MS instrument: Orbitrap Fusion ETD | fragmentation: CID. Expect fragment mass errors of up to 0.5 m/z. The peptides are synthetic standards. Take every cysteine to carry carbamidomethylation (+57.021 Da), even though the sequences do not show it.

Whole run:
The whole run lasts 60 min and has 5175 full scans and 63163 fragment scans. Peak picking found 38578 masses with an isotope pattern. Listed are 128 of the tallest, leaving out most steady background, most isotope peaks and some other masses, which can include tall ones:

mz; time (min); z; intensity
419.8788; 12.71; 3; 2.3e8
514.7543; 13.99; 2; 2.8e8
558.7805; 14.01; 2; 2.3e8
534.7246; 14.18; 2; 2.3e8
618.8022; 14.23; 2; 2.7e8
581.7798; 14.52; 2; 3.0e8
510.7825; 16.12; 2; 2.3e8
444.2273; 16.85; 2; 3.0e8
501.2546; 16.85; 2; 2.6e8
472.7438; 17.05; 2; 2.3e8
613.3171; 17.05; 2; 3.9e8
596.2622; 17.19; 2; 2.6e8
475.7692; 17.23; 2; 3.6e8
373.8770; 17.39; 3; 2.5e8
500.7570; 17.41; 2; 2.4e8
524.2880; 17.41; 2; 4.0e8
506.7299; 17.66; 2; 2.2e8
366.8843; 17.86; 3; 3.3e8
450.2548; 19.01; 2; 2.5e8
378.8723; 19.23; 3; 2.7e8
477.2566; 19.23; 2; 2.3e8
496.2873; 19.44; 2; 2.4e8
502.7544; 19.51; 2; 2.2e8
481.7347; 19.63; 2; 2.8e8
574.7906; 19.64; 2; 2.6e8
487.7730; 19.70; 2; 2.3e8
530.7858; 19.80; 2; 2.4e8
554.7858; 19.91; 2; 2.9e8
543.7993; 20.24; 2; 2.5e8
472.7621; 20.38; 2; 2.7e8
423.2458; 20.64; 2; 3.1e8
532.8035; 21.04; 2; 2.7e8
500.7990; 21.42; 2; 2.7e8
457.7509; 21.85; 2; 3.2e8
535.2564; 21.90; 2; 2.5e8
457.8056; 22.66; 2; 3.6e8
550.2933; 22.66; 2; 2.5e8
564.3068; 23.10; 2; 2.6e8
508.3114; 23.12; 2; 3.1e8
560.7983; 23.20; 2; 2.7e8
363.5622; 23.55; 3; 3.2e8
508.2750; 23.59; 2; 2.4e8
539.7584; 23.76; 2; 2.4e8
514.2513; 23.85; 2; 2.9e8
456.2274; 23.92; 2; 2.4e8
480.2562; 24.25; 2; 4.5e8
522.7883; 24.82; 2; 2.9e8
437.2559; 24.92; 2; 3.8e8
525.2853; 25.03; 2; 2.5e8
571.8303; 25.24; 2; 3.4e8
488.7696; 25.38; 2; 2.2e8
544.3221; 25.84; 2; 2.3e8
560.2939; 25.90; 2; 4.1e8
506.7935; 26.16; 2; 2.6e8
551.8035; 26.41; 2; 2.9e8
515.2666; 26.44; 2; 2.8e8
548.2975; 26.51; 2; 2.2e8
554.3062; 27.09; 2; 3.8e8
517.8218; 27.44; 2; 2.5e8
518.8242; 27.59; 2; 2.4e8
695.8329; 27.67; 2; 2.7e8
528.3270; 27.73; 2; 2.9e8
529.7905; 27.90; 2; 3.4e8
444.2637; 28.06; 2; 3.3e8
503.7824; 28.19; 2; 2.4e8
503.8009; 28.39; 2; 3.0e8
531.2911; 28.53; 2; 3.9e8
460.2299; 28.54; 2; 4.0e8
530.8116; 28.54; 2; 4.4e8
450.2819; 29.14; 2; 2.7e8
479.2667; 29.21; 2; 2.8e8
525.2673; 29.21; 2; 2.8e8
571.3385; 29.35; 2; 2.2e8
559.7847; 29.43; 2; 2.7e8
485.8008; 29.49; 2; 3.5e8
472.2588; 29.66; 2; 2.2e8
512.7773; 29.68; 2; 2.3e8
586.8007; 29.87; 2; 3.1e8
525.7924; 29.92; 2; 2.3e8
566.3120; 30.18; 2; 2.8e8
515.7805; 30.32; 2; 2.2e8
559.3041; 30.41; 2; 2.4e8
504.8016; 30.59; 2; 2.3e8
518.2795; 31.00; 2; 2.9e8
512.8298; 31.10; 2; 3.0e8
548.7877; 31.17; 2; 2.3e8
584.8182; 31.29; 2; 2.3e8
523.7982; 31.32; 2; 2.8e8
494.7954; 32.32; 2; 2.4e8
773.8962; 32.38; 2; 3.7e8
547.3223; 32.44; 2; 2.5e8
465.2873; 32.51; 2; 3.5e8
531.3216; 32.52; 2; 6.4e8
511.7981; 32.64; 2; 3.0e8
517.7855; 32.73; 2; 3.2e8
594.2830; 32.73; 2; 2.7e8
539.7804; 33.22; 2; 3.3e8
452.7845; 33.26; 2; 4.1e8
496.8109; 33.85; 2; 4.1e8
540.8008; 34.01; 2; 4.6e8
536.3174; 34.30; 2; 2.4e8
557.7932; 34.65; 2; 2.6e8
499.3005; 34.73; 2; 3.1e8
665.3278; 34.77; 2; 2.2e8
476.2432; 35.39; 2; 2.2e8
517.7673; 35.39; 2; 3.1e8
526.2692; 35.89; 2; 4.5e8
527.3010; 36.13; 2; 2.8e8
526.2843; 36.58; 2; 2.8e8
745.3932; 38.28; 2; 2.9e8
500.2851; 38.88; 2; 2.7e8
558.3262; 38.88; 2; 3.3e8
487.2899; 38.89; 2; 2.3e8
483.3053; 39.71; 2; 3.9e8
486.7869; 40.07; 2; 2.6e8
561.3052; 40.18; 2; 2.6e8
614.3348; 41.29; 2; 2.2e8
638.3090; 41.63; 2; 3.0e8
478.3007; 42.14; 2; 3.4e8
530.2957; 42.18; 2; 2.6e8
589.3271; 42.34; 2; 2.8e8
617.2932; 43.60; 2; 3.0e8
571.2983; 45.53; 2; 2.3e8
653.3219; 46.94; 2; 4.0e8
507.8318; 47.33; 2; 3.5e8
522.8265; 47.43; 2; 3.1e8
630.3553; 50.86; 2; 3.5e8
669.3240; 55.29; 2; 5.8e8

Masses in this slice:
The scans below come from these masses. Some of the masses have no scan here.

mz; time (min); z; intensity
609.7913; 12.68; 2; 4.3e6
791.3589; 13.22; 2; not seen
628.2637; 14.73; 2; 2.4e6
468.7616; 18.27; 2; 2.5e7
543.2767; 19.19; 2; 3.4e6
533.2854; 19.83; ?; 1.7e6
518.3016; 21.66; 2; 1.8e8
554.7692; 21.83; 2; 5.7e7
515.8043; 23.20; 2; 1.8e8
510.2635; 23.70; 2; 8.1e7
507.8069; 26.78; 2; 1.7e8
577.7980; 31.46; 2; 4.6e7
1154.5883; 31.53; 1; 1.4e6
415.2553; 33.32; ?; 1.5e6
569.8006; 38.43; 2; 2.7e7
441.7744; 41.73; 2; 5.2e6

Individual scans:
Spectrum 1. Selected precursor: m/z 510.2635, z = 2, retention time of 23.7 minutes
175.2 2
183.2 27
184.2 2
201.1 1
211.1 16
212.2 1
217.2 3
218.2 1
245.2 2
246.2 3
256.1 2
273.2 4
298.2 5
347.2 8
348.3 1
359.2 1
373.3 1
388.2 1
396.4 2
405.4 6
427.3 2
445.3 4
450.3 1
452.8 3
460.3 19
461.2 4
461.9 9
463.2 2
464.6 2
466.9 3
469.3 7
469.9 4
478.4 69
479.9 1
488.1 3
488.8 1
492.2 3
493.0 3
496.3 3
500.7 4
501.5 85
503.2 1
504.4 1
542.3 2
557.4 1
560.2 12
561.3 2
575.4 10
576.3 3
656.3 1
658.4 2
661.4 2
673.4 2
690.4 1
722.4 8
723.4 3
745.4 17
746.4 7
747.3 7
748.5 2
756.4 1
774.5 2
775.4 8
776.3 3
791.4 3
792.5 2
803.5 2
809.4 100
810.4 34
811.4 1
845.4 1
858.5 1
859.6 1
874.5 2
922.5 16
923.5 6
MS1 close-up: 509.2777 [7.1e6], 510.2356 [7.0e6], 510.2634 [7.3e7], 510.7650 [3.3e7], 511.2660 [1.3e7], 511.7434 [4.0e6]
First choice: PLSM(ox)DLTAR (99%)
Peak labels: 809.4: y7, 501.5: precursor-H2O^2, 810.4: y7 M+1, 183.2: a2, 460.3: y4, 211.1: b2, 922.5: y8, 560.2: b5, 575.4: y5, 461.9: y8^2, 347.2: y3, 722.4: y6, 923.5: y8 M+1, 405.4: y7^2, 298.2: b3, 445.3: b4, 461.2: y4 M+1, 791.4: y7-H2O, 723.4: y6 M+1, 576.3: y5 M+1, 246.2: y2, 175.2: y1, 561.3: b5 M+1, 673.4: b6, 792.5: y7-H2O M+1

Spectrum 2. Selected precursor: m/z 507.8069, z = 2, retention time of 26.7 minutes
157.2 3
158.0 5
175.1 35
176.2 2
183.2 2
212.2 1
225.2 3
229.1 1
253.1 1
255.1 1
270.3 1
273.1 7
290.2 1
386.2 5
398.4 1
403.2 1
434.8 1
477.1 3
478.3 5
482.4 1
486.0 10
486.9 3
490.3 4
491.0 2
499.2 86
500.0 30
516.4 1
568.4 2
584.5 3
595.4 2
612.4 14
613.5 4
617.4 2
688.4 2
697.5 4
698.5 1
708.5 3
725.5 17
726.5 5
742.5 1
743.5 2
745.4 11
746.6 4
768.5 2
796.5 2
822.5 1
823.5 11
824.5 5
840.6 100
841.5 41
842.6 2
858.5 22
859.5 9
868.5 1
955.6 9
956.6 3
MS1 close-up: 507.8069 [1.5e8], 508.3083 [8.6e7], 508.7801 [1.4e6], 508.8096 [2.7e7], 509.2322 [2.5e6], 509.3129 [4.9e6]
First choice: RLGATILDR (99%)
Peak labels: 840.6: b8, 841.5: b8 M+1, 175.1: y1, 858.5: y8, 725.5: b7, 612.4: b6, 745.4: y7, 823.5: b8-NH3, 859.5: y8 M+1, 273.1: y2-NH3, 824.5: b8-NH3 M+1, 386.2: y3-NH3, 158.0: y1-NH3, 726.5: b7 M+1, 613.5: b6 M+1, 746.6: y7 M+1, 697.5: a7, 584.5: a6, 157.2: y1-H2O, 708.5: b7-NH3, 617.4: y5, 403.2: y3

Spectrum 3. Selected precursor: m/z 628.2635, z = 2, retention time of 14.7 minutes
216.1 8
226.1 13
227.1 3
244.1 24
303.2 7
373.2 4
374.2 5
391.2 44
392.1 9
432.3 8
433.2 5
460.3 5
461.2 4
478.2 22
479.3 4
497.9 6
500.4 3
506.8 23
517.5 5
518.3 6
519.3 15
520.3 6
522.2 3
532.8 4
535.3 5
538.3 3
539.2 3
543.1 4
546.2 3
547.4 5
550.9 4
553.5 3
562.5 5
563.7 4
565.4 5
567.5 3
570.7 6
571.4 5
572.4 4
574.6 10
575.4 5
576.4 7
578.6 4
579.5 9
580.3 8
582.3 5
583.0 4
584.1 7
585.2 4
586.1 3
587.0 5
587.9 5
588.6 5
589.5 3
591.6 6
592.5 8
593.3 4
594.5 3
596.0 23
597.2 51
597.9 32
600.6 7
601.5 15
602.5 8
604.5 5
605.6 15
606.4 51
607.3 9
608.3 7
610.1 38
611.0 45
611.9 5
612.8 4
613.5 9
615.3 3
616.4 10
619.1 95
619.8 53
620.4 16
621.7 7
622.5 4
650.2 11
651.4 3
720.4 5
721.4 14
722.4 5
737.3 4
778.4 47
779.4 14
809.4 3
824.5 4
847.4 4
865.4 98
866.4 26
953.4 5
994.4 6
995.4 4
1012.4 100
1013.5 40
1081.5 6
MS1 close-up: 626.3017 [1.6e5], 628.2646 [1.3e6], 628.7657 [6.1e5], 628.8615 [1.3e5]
First choice: NEFSGDSSEQR (99%)
Peak labels: 1012.4: y9, 865.4: y8, 619.1: precursor-H2O^2, 606.4: y5, 778.4: y7, 391.2: b3, 1013.5: y9 M+1, 866.4: y8 M+1, 244.1: b2, 506.8: y9^2, 478.2: b4, 519.3: y4, 779.4: y7 M+1, 721.4: y6, 226.1: b2-H2O, 650.2: b6, 607.3: y5 M+1, 392.1: b3 M+1, 432.3: y3, 216.1: a2, 303.2: y2, 1081.5: b10, 520.3: y4 M+1, 994.4: y9-H2O, 460.3: b4-H2O, 374.2: b3-NH3, 535.3: b5, 722.4: y6 M+1, 953.4: b9, 479.3: b4 M+1, 737.3: b7, 847.4: y8-H2O, 824.5: b8, 373.2: b3-H2O, 651.4: b6 M+1

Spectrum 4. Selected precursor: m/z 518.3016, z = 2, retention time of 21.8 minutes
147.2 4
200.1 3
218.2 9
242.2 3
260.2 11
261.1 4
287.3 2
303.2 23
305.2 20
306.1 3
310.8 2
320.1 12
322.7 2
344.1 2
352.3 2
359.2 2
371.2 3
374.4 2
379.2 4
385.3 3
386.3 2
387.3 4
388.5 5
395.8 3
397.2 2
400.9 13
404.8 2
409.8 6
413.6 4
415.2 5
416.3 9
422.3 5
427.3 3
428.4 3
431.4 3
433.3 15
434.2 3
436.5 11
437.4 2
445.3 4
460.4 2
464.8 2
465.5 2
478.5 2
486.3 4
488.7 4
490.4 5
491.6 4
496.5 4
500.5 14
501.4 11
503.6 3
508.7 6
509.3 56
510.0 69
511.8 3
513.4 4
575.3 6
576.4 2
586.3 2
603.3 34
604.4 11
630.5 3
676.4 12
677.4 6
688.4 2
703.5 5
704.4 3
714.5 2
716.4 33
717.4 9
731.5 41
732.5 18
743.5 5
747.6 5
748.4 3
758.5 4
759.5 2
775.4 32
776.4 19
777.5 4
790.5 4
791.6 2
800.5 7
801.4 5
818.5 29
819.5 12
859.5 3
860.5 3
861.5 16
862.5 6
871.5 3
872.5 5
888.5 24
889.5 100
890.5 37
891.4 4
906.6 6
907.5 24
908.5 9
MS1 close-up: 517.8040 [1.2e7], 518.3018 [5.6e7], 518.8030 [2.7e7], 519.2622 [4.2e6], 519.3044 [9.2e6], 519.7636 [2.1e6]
First choice: YRIGIQSAK (99%)
Peak labels: 889.5: b8, 509.3: precursor-H2O^2, 731.5: b6, 890.5: b8 M+1, 603.3: y6, 716.4: y7, 818.5: b7, 303.2: b2-NH3, 305.2: y3, 732.5: b6 M+1, 861.5: a8, 433.3: b3 or y4, 320.1: b2, 819.5: b7 M+1, 604.4: y6 M+1, 717.4: y7 M+1, 416.3: b3-NH3 or y4-NH3, 218.2: y2, 800.5: b7-H2O, 147.2: y1, 871.5: b8-H2O, 200.1: y2-H2O, 714.5: b6-NH3

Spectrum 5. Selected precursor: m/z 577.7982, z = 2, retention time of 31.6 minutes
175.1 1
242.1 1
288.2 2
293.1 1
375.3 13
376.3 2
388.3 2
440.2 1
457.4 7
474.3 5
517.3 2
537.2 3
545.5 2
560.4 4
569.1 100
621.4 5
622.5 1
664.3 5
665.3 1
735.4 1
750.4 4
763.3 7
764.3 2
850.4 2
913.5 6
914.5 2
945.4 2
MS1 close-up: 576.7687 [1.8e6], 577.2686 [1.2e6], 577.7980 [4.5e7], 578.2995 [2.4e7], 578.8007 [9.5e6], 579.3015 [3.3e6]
First choice: QLYEM(ox)VSLR (99%)
Peak labels: 569.1: precursor-H2O^2, 375.3: y3, 763.3: b6-NH3, 913.5: y7, 621.4: y5, 664.3: b5-NH3, 474.3: y4, 750.4: y6, 288.2: y2, 914.5: y7 M+1, 376.3: y3 M+1, 517.3: b4-NH3, 764.3: b6-NH3 M+1, 850.4: b7-NH3, 665.3: b5-NH3 M+1, 242.1: b2, 622.5: y5 M+1, 175.1: y1

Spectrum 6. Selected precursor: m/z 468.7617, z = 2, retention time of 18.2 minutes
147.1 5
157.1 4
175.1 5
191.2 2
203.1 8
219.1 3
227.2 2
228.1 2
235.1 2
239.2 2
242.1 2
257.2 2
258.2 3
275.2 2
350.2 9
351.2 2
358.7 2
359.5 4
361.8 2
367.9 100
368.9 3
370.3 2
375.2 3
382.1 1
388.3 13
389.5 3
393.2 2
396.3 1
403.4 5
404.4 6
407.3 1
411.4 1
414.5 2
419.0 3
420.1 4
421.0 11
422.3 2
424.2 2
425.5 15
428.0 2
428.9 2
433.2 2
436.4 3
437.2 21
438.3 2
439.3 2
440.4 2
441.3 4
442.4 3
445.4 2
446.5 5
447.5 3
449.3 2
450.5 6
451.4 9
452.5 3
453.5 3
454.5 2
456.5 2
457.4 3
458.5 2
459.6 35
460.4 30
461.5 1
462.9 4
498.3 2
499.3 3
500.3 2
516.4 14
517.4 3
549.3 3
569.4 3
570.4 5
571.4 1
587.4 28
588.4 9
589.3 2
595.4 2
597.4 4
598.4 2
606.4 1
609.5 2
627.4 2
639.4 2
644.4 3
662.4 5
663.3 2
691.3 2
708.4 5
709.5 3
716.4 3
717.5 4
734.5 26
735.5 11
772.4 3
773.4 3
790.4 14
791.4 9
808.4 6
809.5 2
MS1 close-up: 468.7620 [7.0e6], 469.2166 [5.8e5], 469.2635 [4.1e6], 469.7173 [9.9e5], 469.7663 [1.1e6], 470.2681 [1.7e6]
First choice: SDFAKLQK (99%)
Peak labels: 367.9: y6^2, 459.6: precursor-H2O^2, 587.4: y5, 734.5: y6, 425.5: y7^2, 516.4: y4, 790.4: b7, 388.3: y3, 735.5: y6 M+1, 588.4: y5 M+1, 350.2: b3, 791.4: b7 M+1, 203.1: b2, 662.4: b6, 175.1: a2, 147.1: y1, 570.4: y5-NH3, 717.5: y6-NH3, 517.4: y4 M+1, 773.4: b7-NH3, 644.4: b6-H2O, 772.4: b7-H2O, 389.5: y3 M+1, 549.3: b5, 258.2: y2-NH3, 275.2: y2, 663.3: b6 M+1, 351.2: b3 M+1, 571.4: y5-NH3 M+1

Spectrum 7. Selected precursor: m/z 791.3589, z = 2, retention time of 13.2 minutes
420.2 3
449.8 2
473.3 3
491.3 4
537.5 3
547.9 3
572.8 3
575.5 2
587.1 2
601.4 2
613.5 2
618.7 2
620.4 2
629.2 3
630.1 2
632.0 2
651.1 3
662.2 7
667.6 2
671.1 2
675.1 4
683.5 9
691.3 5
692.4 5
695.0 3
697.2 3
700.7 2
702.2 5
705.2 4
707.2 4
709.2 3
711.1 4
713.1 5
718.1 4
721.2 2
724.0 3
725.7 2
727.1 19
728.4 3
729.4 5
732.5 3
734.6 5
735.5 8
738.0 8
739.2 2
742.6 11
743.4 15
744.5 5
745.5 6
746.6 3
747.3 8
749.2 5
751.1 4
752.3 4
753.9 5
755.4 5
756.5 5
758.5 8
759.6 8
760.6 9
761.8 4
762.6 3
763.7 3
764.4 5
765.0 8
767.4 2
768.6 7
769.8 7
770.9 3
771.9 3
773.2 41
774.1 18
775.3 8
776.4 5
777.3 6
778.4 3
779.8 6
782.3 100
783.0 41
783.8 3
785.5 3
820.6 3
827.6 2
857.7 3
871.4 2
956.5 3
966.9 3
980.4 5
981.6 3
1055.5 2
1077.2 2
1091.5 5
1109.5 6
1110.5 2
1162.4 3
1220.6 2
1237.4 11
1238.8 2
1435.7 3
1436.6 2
First choice: ESKQECEAEASSVK (99%)
Peak labels: 782.3: precursor-H2O^2, 727.1: y13^2, 1237.4: y11, 683.5: y12^2, 1109.5: y10, 980.4: y9, 691.3: y7, 491.3: y5, 420.2: y4, 1162.4: b10, 981.6: y9 M+1, 1110.5: y10 M+1, 620.4: y6, 1220.6: y11-NH3

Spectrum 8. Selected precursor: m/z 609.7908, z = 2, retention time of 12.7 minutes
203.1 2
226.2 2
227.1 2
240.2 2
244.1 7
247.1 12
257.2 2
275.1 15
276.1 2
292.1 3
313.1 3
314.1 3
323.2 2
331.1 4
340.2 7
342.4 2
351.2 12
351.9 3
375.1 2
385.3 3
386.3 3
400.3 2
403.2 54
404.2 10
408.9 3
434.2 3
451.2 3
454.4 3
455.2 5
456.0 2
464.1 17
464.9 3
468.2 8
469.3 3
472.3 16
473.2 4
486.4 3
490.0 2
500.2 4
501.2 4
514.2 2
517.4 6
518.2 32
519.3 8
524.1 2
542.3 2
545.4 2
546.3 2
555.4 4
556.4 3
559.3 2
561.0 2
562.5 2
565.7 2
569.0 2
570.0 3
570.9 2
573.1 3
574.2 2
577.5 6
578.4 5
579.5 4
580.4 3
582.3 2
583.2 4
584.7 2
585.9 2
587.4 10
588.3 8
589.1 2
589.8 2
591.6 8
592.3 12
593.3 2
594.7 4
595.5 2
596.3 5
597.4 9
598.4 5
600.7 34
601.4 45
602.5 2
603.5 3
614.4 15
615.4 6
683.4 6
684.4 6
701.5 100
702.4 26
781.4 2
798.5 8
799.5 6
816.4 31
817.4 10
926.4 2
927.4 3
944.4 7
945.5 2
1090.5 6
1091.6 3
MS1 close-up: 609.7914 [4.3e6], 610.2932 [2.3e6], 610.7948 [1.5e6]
First choice: (pyro)-QYQDSPNQKK (99%)
Peak labels: 701.5: y6, 403.2: b3 or y3, 600.7: precursor-H2O^2, 518.2: b4, 816.4: y7, 702.4: y6 M+1, 275.1: b2, 614.4: y5, 247.1: a2, 351.2: y6^2, 587.4: b5-H2O, 817.4: y7 M+1, 597.4: y5-NH3, 798.5: y7-H2O, 519.3: b4 M+1, 944.4: b8, 1090.5: y9-NH3, 683.4: y6-H2O, 615.4: y5 M+1, 517.4: y4, 598.4: y5-NH3 M+1, 501.2: b4-NH3, 1091.6: y9-NH3 M+1, 375.1: a3, 945.5: b8 M+1

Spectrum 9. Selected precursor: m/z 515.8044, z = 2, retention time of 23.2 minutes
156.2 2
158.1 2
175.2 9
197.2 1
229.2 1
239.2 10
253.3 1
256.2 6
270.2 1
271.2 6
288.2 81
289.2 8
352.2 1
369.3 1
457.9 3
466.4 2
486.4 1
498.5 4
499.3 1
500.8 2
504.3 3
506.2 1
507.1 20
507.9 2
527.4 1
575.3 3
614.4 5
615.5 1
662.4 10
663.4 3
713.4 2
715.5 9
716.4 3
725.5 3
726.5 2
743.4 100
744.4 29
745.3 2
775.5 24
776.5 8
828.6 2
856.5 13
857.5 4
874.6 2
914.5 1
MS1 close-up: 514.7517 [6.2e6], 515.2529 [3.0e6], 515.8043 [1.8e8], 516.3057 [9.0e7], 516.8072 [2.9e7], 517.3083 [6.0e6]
First choice: VRISASELR (99%)
Peak labels: 743.4: b7, 288.2: y2, 744.4: b7 M+1, 775.5: y7, 507.1: precursor-H2O^2, 856.5: b8, 239.2: b2-NH3, 662.4: y6, 715.5: a7, 175.2: y1, 776.5: y7 M+1, 256.2: b2, 271.2: y2-NH3, 614.4: b6, 857.5: b8 M+1, 725.5: b7-H2O, 575.3: y5, 663.4: y6 M+1, 504.3: y4, 828.6: a8, 527.4: b5, 615.5: b6 M+1

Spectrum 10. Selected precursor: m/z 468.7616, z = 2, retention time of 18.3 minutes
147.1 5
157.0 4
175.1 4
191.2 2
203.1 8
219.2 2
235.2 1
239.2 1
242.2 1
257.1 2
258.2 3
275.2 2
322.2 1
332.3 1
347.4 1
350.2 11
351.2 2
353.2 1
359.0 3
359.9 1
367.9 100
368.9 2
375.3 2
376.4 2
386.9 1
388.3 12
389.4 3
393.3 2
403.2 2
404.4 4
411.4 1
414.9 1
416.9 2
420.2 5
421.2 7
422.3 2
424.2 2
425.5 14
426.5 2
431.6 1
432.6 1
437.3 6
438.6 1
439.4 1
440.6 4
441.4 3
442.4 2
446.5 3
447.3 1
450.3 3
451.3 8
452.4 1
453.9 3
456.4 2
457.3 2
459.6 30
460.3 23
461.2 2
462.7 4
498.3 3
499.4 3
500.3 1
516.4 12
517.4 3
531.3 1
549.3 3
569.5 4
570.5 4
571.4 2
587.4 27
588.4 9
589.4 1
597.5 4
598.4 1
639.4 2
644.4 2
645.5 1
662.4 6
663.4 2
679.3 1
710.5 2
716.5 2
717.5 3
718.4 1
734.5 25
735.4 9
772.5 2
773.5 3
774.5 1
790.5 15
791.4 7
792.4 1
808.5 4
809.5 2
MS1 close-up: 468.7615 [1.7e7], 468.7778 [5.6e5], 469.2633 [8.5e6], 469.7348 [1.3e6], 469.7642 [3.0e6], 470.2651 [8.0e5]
Same precursor as scan 6 and at about the same time. Shared peaks include scan 6's b7, y1, y3, y4, y5, y6, y6^2 and y7^2.
First choice: SDFAKLQK (99%)
Peak labels: 367.9: y6^2, 459.6: precursor-H2O^2, 587.4: y5, 734.5: y6, 790.5: b7, 425.5: y7^2, 516.4: y4, 388.3: y3, 350.2: b3, 735.4: y6 M+1, 588.4: y5 M+1, 203.1: b2, 421.2: b4, 791.4: b7 M+1, 662.4: b6, 147.1: y1, 570.5: y5-NH3, 175.1: a2, 717.5: y6-NH3, 517.4: y4 M+1, 258.2: y2-NH3, 549.3: b5, 389.4: y3 M+1, 773.5: b7-NH3, 772.5: b7-H2O, 644.4: b6-H2O, 422.3: b4 M+1, 663.4: b6 M+1, 351.2: b3 M+1, 571.4: y5-NH3 M+1, 774.5: b7-NH3 M+1, 718.4: y6-NH3 M+1

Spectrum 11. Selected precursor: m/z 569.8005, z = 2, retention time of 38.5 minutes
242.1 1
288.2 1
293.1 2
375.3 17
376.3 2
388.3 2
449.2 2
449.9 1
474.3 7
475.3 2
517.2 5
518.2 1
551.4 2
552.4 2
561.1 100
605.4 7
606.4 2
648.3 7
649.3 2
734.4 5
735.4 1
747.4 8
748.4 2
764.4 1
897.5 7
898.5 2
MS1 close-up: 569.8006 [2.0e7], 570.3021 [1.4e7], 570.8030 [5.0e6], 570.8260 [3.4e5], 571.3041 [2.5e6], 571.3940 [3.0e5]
Against scan 5, this peptide measures about 16.00 Da lighter. Recurring here: scan 5's b2, y2, y3 and y4. Shifted by that mass: scan 5's y5 to 605.4, y6 to 734.4, y7 to 897.5.
First choice: QLYEMVSLR (99%)
Peak labels: 561.1: precursor-H2O^2, 375.3: y3, 747.4: b6-NH3, 605.4: y5, 474.3: y4, 648.3: b5-NH3, 897.5: y7, 517.2: b4-NH3, 734.4: y6, 376.3: y3 M+1, 748.4: b6-NH3 M+1, 449.2: y7^2, 898.5: y7 M+1, 388.3: b3-NH3, 606.4: y5 M+1, 649.3: b5-NH3 M+1, 475.3: y4 M+1, 288.2: y2, 242.1: b2, 518.2: b4-NH3 M+1, 735.4: y6 M+1, 764.4: b6

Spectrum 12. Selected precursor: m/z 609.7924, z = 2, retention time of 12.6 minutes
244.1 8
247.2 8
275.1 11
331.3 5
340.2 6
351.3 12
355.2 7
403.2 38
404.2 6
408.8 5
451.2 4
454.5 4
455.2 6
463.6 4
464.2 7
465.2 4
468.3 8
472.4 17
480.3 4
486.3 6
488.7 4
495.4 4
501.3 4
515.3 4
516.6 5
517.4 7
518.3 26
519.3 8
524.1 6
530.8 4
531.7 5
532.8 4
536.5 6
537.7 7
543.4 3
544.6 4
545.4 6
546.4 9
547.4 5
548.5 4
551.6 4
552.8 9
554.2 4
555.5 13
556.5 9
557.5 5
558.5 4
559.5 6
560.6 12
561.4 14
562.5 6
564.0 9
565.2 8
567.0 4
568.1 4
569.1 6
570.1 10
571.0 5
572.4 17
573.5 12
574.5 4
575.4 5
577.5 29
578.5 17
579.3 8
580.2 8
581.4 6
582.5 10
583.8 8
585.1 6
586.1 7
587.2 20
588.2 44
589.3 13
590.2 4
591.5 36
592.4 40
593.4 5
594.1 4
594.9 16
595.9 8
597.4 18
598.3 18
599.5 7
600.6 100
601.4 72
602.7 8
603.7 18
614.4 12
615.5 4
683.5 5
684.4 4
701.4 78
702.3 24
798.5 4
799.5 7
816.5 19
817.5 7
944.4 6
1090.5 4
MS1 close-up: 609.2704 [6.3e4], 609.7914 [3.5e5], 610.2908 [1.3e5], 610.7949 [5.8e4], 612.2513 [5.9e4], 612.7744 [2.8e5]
The same precursor as scan 8 and at about the same time. Recurring here: that scan's b2, b4, b8, y4, y5, y6, y6^2 and y7.
First choice: (pyro)-QYQDSPNQKK (99%)
Peak labels: 600.6: precursor-H2O^2, 701.4: y6, 403.2: b3, 518.3: b4, 702.3: b6, 587.2: b5-H2O, 816.5: y7, 351.3: y6^2, 614.4: y5, 275.1: b2, 247.2: a2, 519.3: b4 M+1, 517.4: y4, 817.5: y7 M+1, 404.2: b3 M+1, 944.4: b8, 683.5: y6-H2O, 615.5: y5 M+1

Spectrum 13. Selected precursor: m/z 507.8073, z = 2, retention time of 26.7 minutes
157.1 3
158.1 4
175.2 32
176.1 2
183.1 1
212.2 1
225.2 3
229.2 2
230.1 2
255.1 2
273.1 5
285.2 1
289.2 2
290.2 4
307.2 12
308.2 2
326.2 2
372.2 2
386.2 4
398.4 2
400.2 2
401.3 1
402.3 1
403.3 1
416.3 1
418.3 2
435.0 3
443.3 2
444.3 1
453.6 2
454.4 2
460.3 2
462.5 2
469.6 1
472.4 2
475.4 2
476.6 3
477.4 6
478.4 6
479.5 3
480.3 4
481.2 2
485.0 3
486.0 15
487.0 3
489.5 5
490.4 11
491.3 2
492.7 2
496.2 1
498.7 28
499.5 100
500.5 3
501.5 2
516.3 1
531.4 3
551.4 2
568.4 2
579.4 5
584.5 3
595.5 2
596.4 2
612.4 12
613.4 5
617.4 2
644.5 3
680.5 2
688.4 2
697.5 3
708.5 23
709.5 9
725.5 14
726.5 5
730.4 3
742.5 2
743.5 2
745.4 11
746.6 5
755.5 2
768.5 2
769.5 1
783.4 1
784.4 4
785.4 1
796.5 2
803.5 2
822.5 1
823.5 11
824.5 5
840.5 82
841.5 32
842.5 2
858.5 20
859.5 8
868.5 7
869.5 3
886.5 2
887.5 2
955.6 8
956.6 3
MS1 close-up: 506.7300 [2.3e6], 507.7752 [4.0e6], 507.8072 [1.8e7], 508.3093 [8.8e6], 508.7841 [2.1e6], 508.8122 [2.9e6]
Same precursor as scan 2 and at about the same time. Shared peaks include scan 2's b6, b7, b8, y1, y7 and y8.
First choice: RLGATILDR (99%)
Peak labels: 840.5: b8, 841.5: b8 M+1, 175.2: y1, 498.7: precursor-H2O^2, 708.5: b7-NH3, 858.5: y8, 725.5: b7, 612.4: b6, 745.4: y7, 823.5: b8-NH3, 709.5: b7-NH3 M+1, 859.5: y8 M+1, 726.5: b7 M+1, 273.1: y2-NH3, 746.6: y7 M+1, 613.4: b6 M+1, 824.5: b8-NH3 M+1, 386.2: y3-NH3, 158.1: y1-NH3, 290.2: y2, 697.5: a7, 157.1: y1-H2O, 688.4: y6

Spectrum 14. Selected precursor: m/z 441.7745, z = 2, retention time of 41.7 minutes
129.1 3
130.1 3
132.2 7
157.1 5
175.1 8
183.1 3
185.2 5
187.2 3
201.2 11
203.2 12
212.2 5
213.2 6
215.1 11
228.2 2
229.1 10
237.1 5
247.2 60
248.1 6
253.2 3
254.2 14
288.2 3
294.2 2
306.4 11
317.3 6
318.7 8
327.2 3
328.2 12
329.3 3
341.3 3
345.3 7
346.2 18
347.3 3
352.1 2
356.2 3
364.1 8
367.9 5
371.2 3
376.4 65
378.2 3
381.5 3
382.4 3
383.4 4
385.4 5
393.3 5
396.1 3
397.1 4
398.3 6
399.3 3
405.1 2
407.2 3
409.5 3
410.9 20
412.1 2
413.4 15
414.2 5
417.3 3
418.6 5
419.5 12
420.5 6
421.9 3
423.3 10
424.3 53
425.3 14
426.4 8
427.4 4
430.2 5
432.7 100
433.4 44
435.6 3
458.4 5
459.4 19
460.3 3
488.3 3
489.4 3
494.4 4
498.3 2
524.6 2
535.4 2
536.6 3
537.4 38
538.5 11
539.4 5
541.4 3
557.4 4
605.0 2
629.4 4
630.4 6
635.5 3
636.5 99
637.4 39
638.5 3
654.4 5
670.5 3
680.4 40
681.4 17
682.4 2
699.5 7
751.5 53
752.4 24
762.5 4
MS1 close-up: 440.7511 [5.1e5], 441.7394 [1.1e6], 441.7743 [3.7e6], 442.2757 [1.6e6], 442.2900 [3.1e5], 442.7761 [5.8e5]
First choice: RPGIIVDL (95%)
Peak labels: 432.7: precursor-H2O^2, 636.5: b6, 376.4: b7^2, 247.2: y2, 424.3: b4, 751.5: b7, 637.4: b6 M+1, 537.4: b5, 752.4: b7 M+1, 459.4: y4, 346.2: y3, 425.3: b4 M+1, 254.2: b2, 328.2: y3-H2O, 538.5: b5 M+1, 229.1: y2-H2O, 132.2: y1, 237.1: b2-NH3, 629.4: y6, 460.3: y4 M+1, 129.1: a1, 294.2: b3-NH3

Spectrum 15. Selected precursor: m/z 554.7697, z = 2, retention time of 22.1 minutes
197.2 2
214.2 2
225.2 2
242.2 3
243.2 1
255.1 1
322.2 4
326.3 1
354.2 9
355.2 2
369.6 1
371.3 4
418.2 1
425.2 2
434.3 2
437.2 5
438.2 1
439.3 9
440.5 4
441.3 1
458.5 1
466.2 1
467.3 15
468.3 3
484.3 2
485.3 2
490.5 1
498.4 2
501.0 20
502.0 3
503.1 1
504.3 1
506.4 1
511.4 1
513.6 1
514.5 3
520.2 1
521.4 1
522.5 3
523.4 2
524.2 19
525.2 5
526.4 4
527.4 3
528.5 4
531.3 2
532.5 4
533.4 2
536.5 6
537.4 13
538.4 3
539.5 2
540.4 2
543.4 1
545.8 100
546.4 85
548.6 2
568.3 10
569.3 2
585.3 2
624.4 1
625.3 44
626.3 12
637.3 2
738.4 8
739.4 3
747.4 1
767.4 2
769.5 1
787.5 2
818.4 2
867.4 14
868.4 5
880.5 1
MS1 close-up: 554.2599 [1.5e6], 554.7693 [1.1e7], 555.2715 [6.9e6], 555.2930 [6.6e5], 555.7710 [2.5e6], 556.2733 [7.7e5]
First choice: QIEITSDM(ox)R (99%)
Peak labels: 545.8: precursor-H2O^2, 625.3: y5, 524.2: y4, 467.3: b4-NH3, 867.4: y7, 626.3: y5 M+1, 568.3: b5-NH3, 354.2: b3-NH3, 738.4: y6, 437.2: y3, 868.4: y7 M+1, 525.2: y4 M+1, 322.2: y2, 371.3: b3, 468.3: b4-NH3 M+1, 242.2: b2, 739.4: y6 M+1, 434.3: y7^2, 214.2: a2, 484.3: b4, 569.3: b5-NH3 M+1, 225.2: b2-NH3, 355.2: b3-NH3 M+1, 438.2: y3 M+1

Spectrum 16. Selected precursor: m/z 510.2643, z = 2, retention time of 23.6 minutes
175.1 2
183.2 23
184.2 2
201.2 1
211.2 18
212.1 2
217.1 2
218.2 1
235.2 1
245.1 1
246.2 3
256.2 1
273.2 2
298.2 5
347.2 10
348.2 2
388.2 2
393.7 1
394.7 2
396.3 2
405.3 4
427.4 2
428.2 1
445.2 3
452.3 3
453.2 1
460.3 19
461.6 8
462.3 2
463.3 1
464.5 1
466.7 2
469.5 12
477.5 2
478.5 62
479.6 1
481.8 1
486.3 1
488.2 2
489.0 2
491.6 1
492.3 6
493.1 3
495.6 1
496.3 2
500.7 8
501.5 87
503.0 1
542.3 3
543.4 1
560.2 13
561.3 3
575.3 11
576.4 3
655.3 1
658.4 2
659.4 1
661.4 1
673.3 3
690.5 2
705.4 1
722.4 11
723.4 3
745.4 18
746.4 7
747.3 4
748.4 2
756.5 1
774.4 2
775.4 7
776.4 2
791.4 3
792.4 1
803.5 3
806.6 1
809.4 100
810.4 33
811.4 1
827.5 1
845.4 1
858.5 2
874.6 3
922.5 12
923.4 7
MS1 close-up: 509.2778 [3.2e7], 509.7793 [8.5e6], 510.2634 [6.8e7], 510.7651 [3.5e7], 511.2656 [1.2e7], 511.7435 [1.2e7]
Same precursor as scan 1 and at about the same time. The peaks in common include scan 1's y2, y3, y4, y5, y6, y7, y7^2 and y8.
First choice: PLSM(ox)DLTAR (99%)
Peak labels: 809.4: y7, 501.5: precursor-H2O^2, 810.4: y7 M+1, 183.2: a2, 460.3: y4, 211.2: b2, 560.2: b5, 922.5: y8, 575.3: y5, 722.4: y6, 347.2: y3, 923.4: y8 M+1, 298.2: b3, 405.3: y7^2, 445.2: b4, 542.3: b5-H2O, 791.4: y7-H2O, 576.4: y5 M+1, 673.3: b6, 246.2: y2, 723.4: y6 M+1, 561.3: b5 M+1, 543.4: b5-H2O M+1

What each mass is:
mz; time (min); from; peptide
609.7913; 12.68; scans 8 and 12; (pyro)-QYQDSPNQKK
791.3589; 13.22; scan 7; ESKQECEAEASSVK
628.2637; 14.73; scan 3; NEFSGDSSEQR
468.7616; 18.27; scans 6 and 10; SDFAKLQK
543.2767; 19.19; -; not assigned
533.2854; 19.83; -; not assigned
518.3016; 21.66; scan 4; YRIGIQSAK
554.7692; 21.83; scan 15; QIEITSDM(ox)R
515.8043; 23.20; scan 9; VRISASELR
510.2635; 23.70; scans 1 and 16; PLSM(ox)DLTAR
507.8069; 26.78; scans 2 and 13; RLGATILDR
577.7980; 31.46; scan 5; QLYEM(ox)VSLR
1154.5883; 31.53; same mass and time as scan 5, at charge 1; QLYEM(ox)VSLR
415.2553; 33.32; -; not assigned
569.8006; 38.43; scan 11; QLYEMVSLR
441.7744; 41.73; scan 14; RPGIIVDL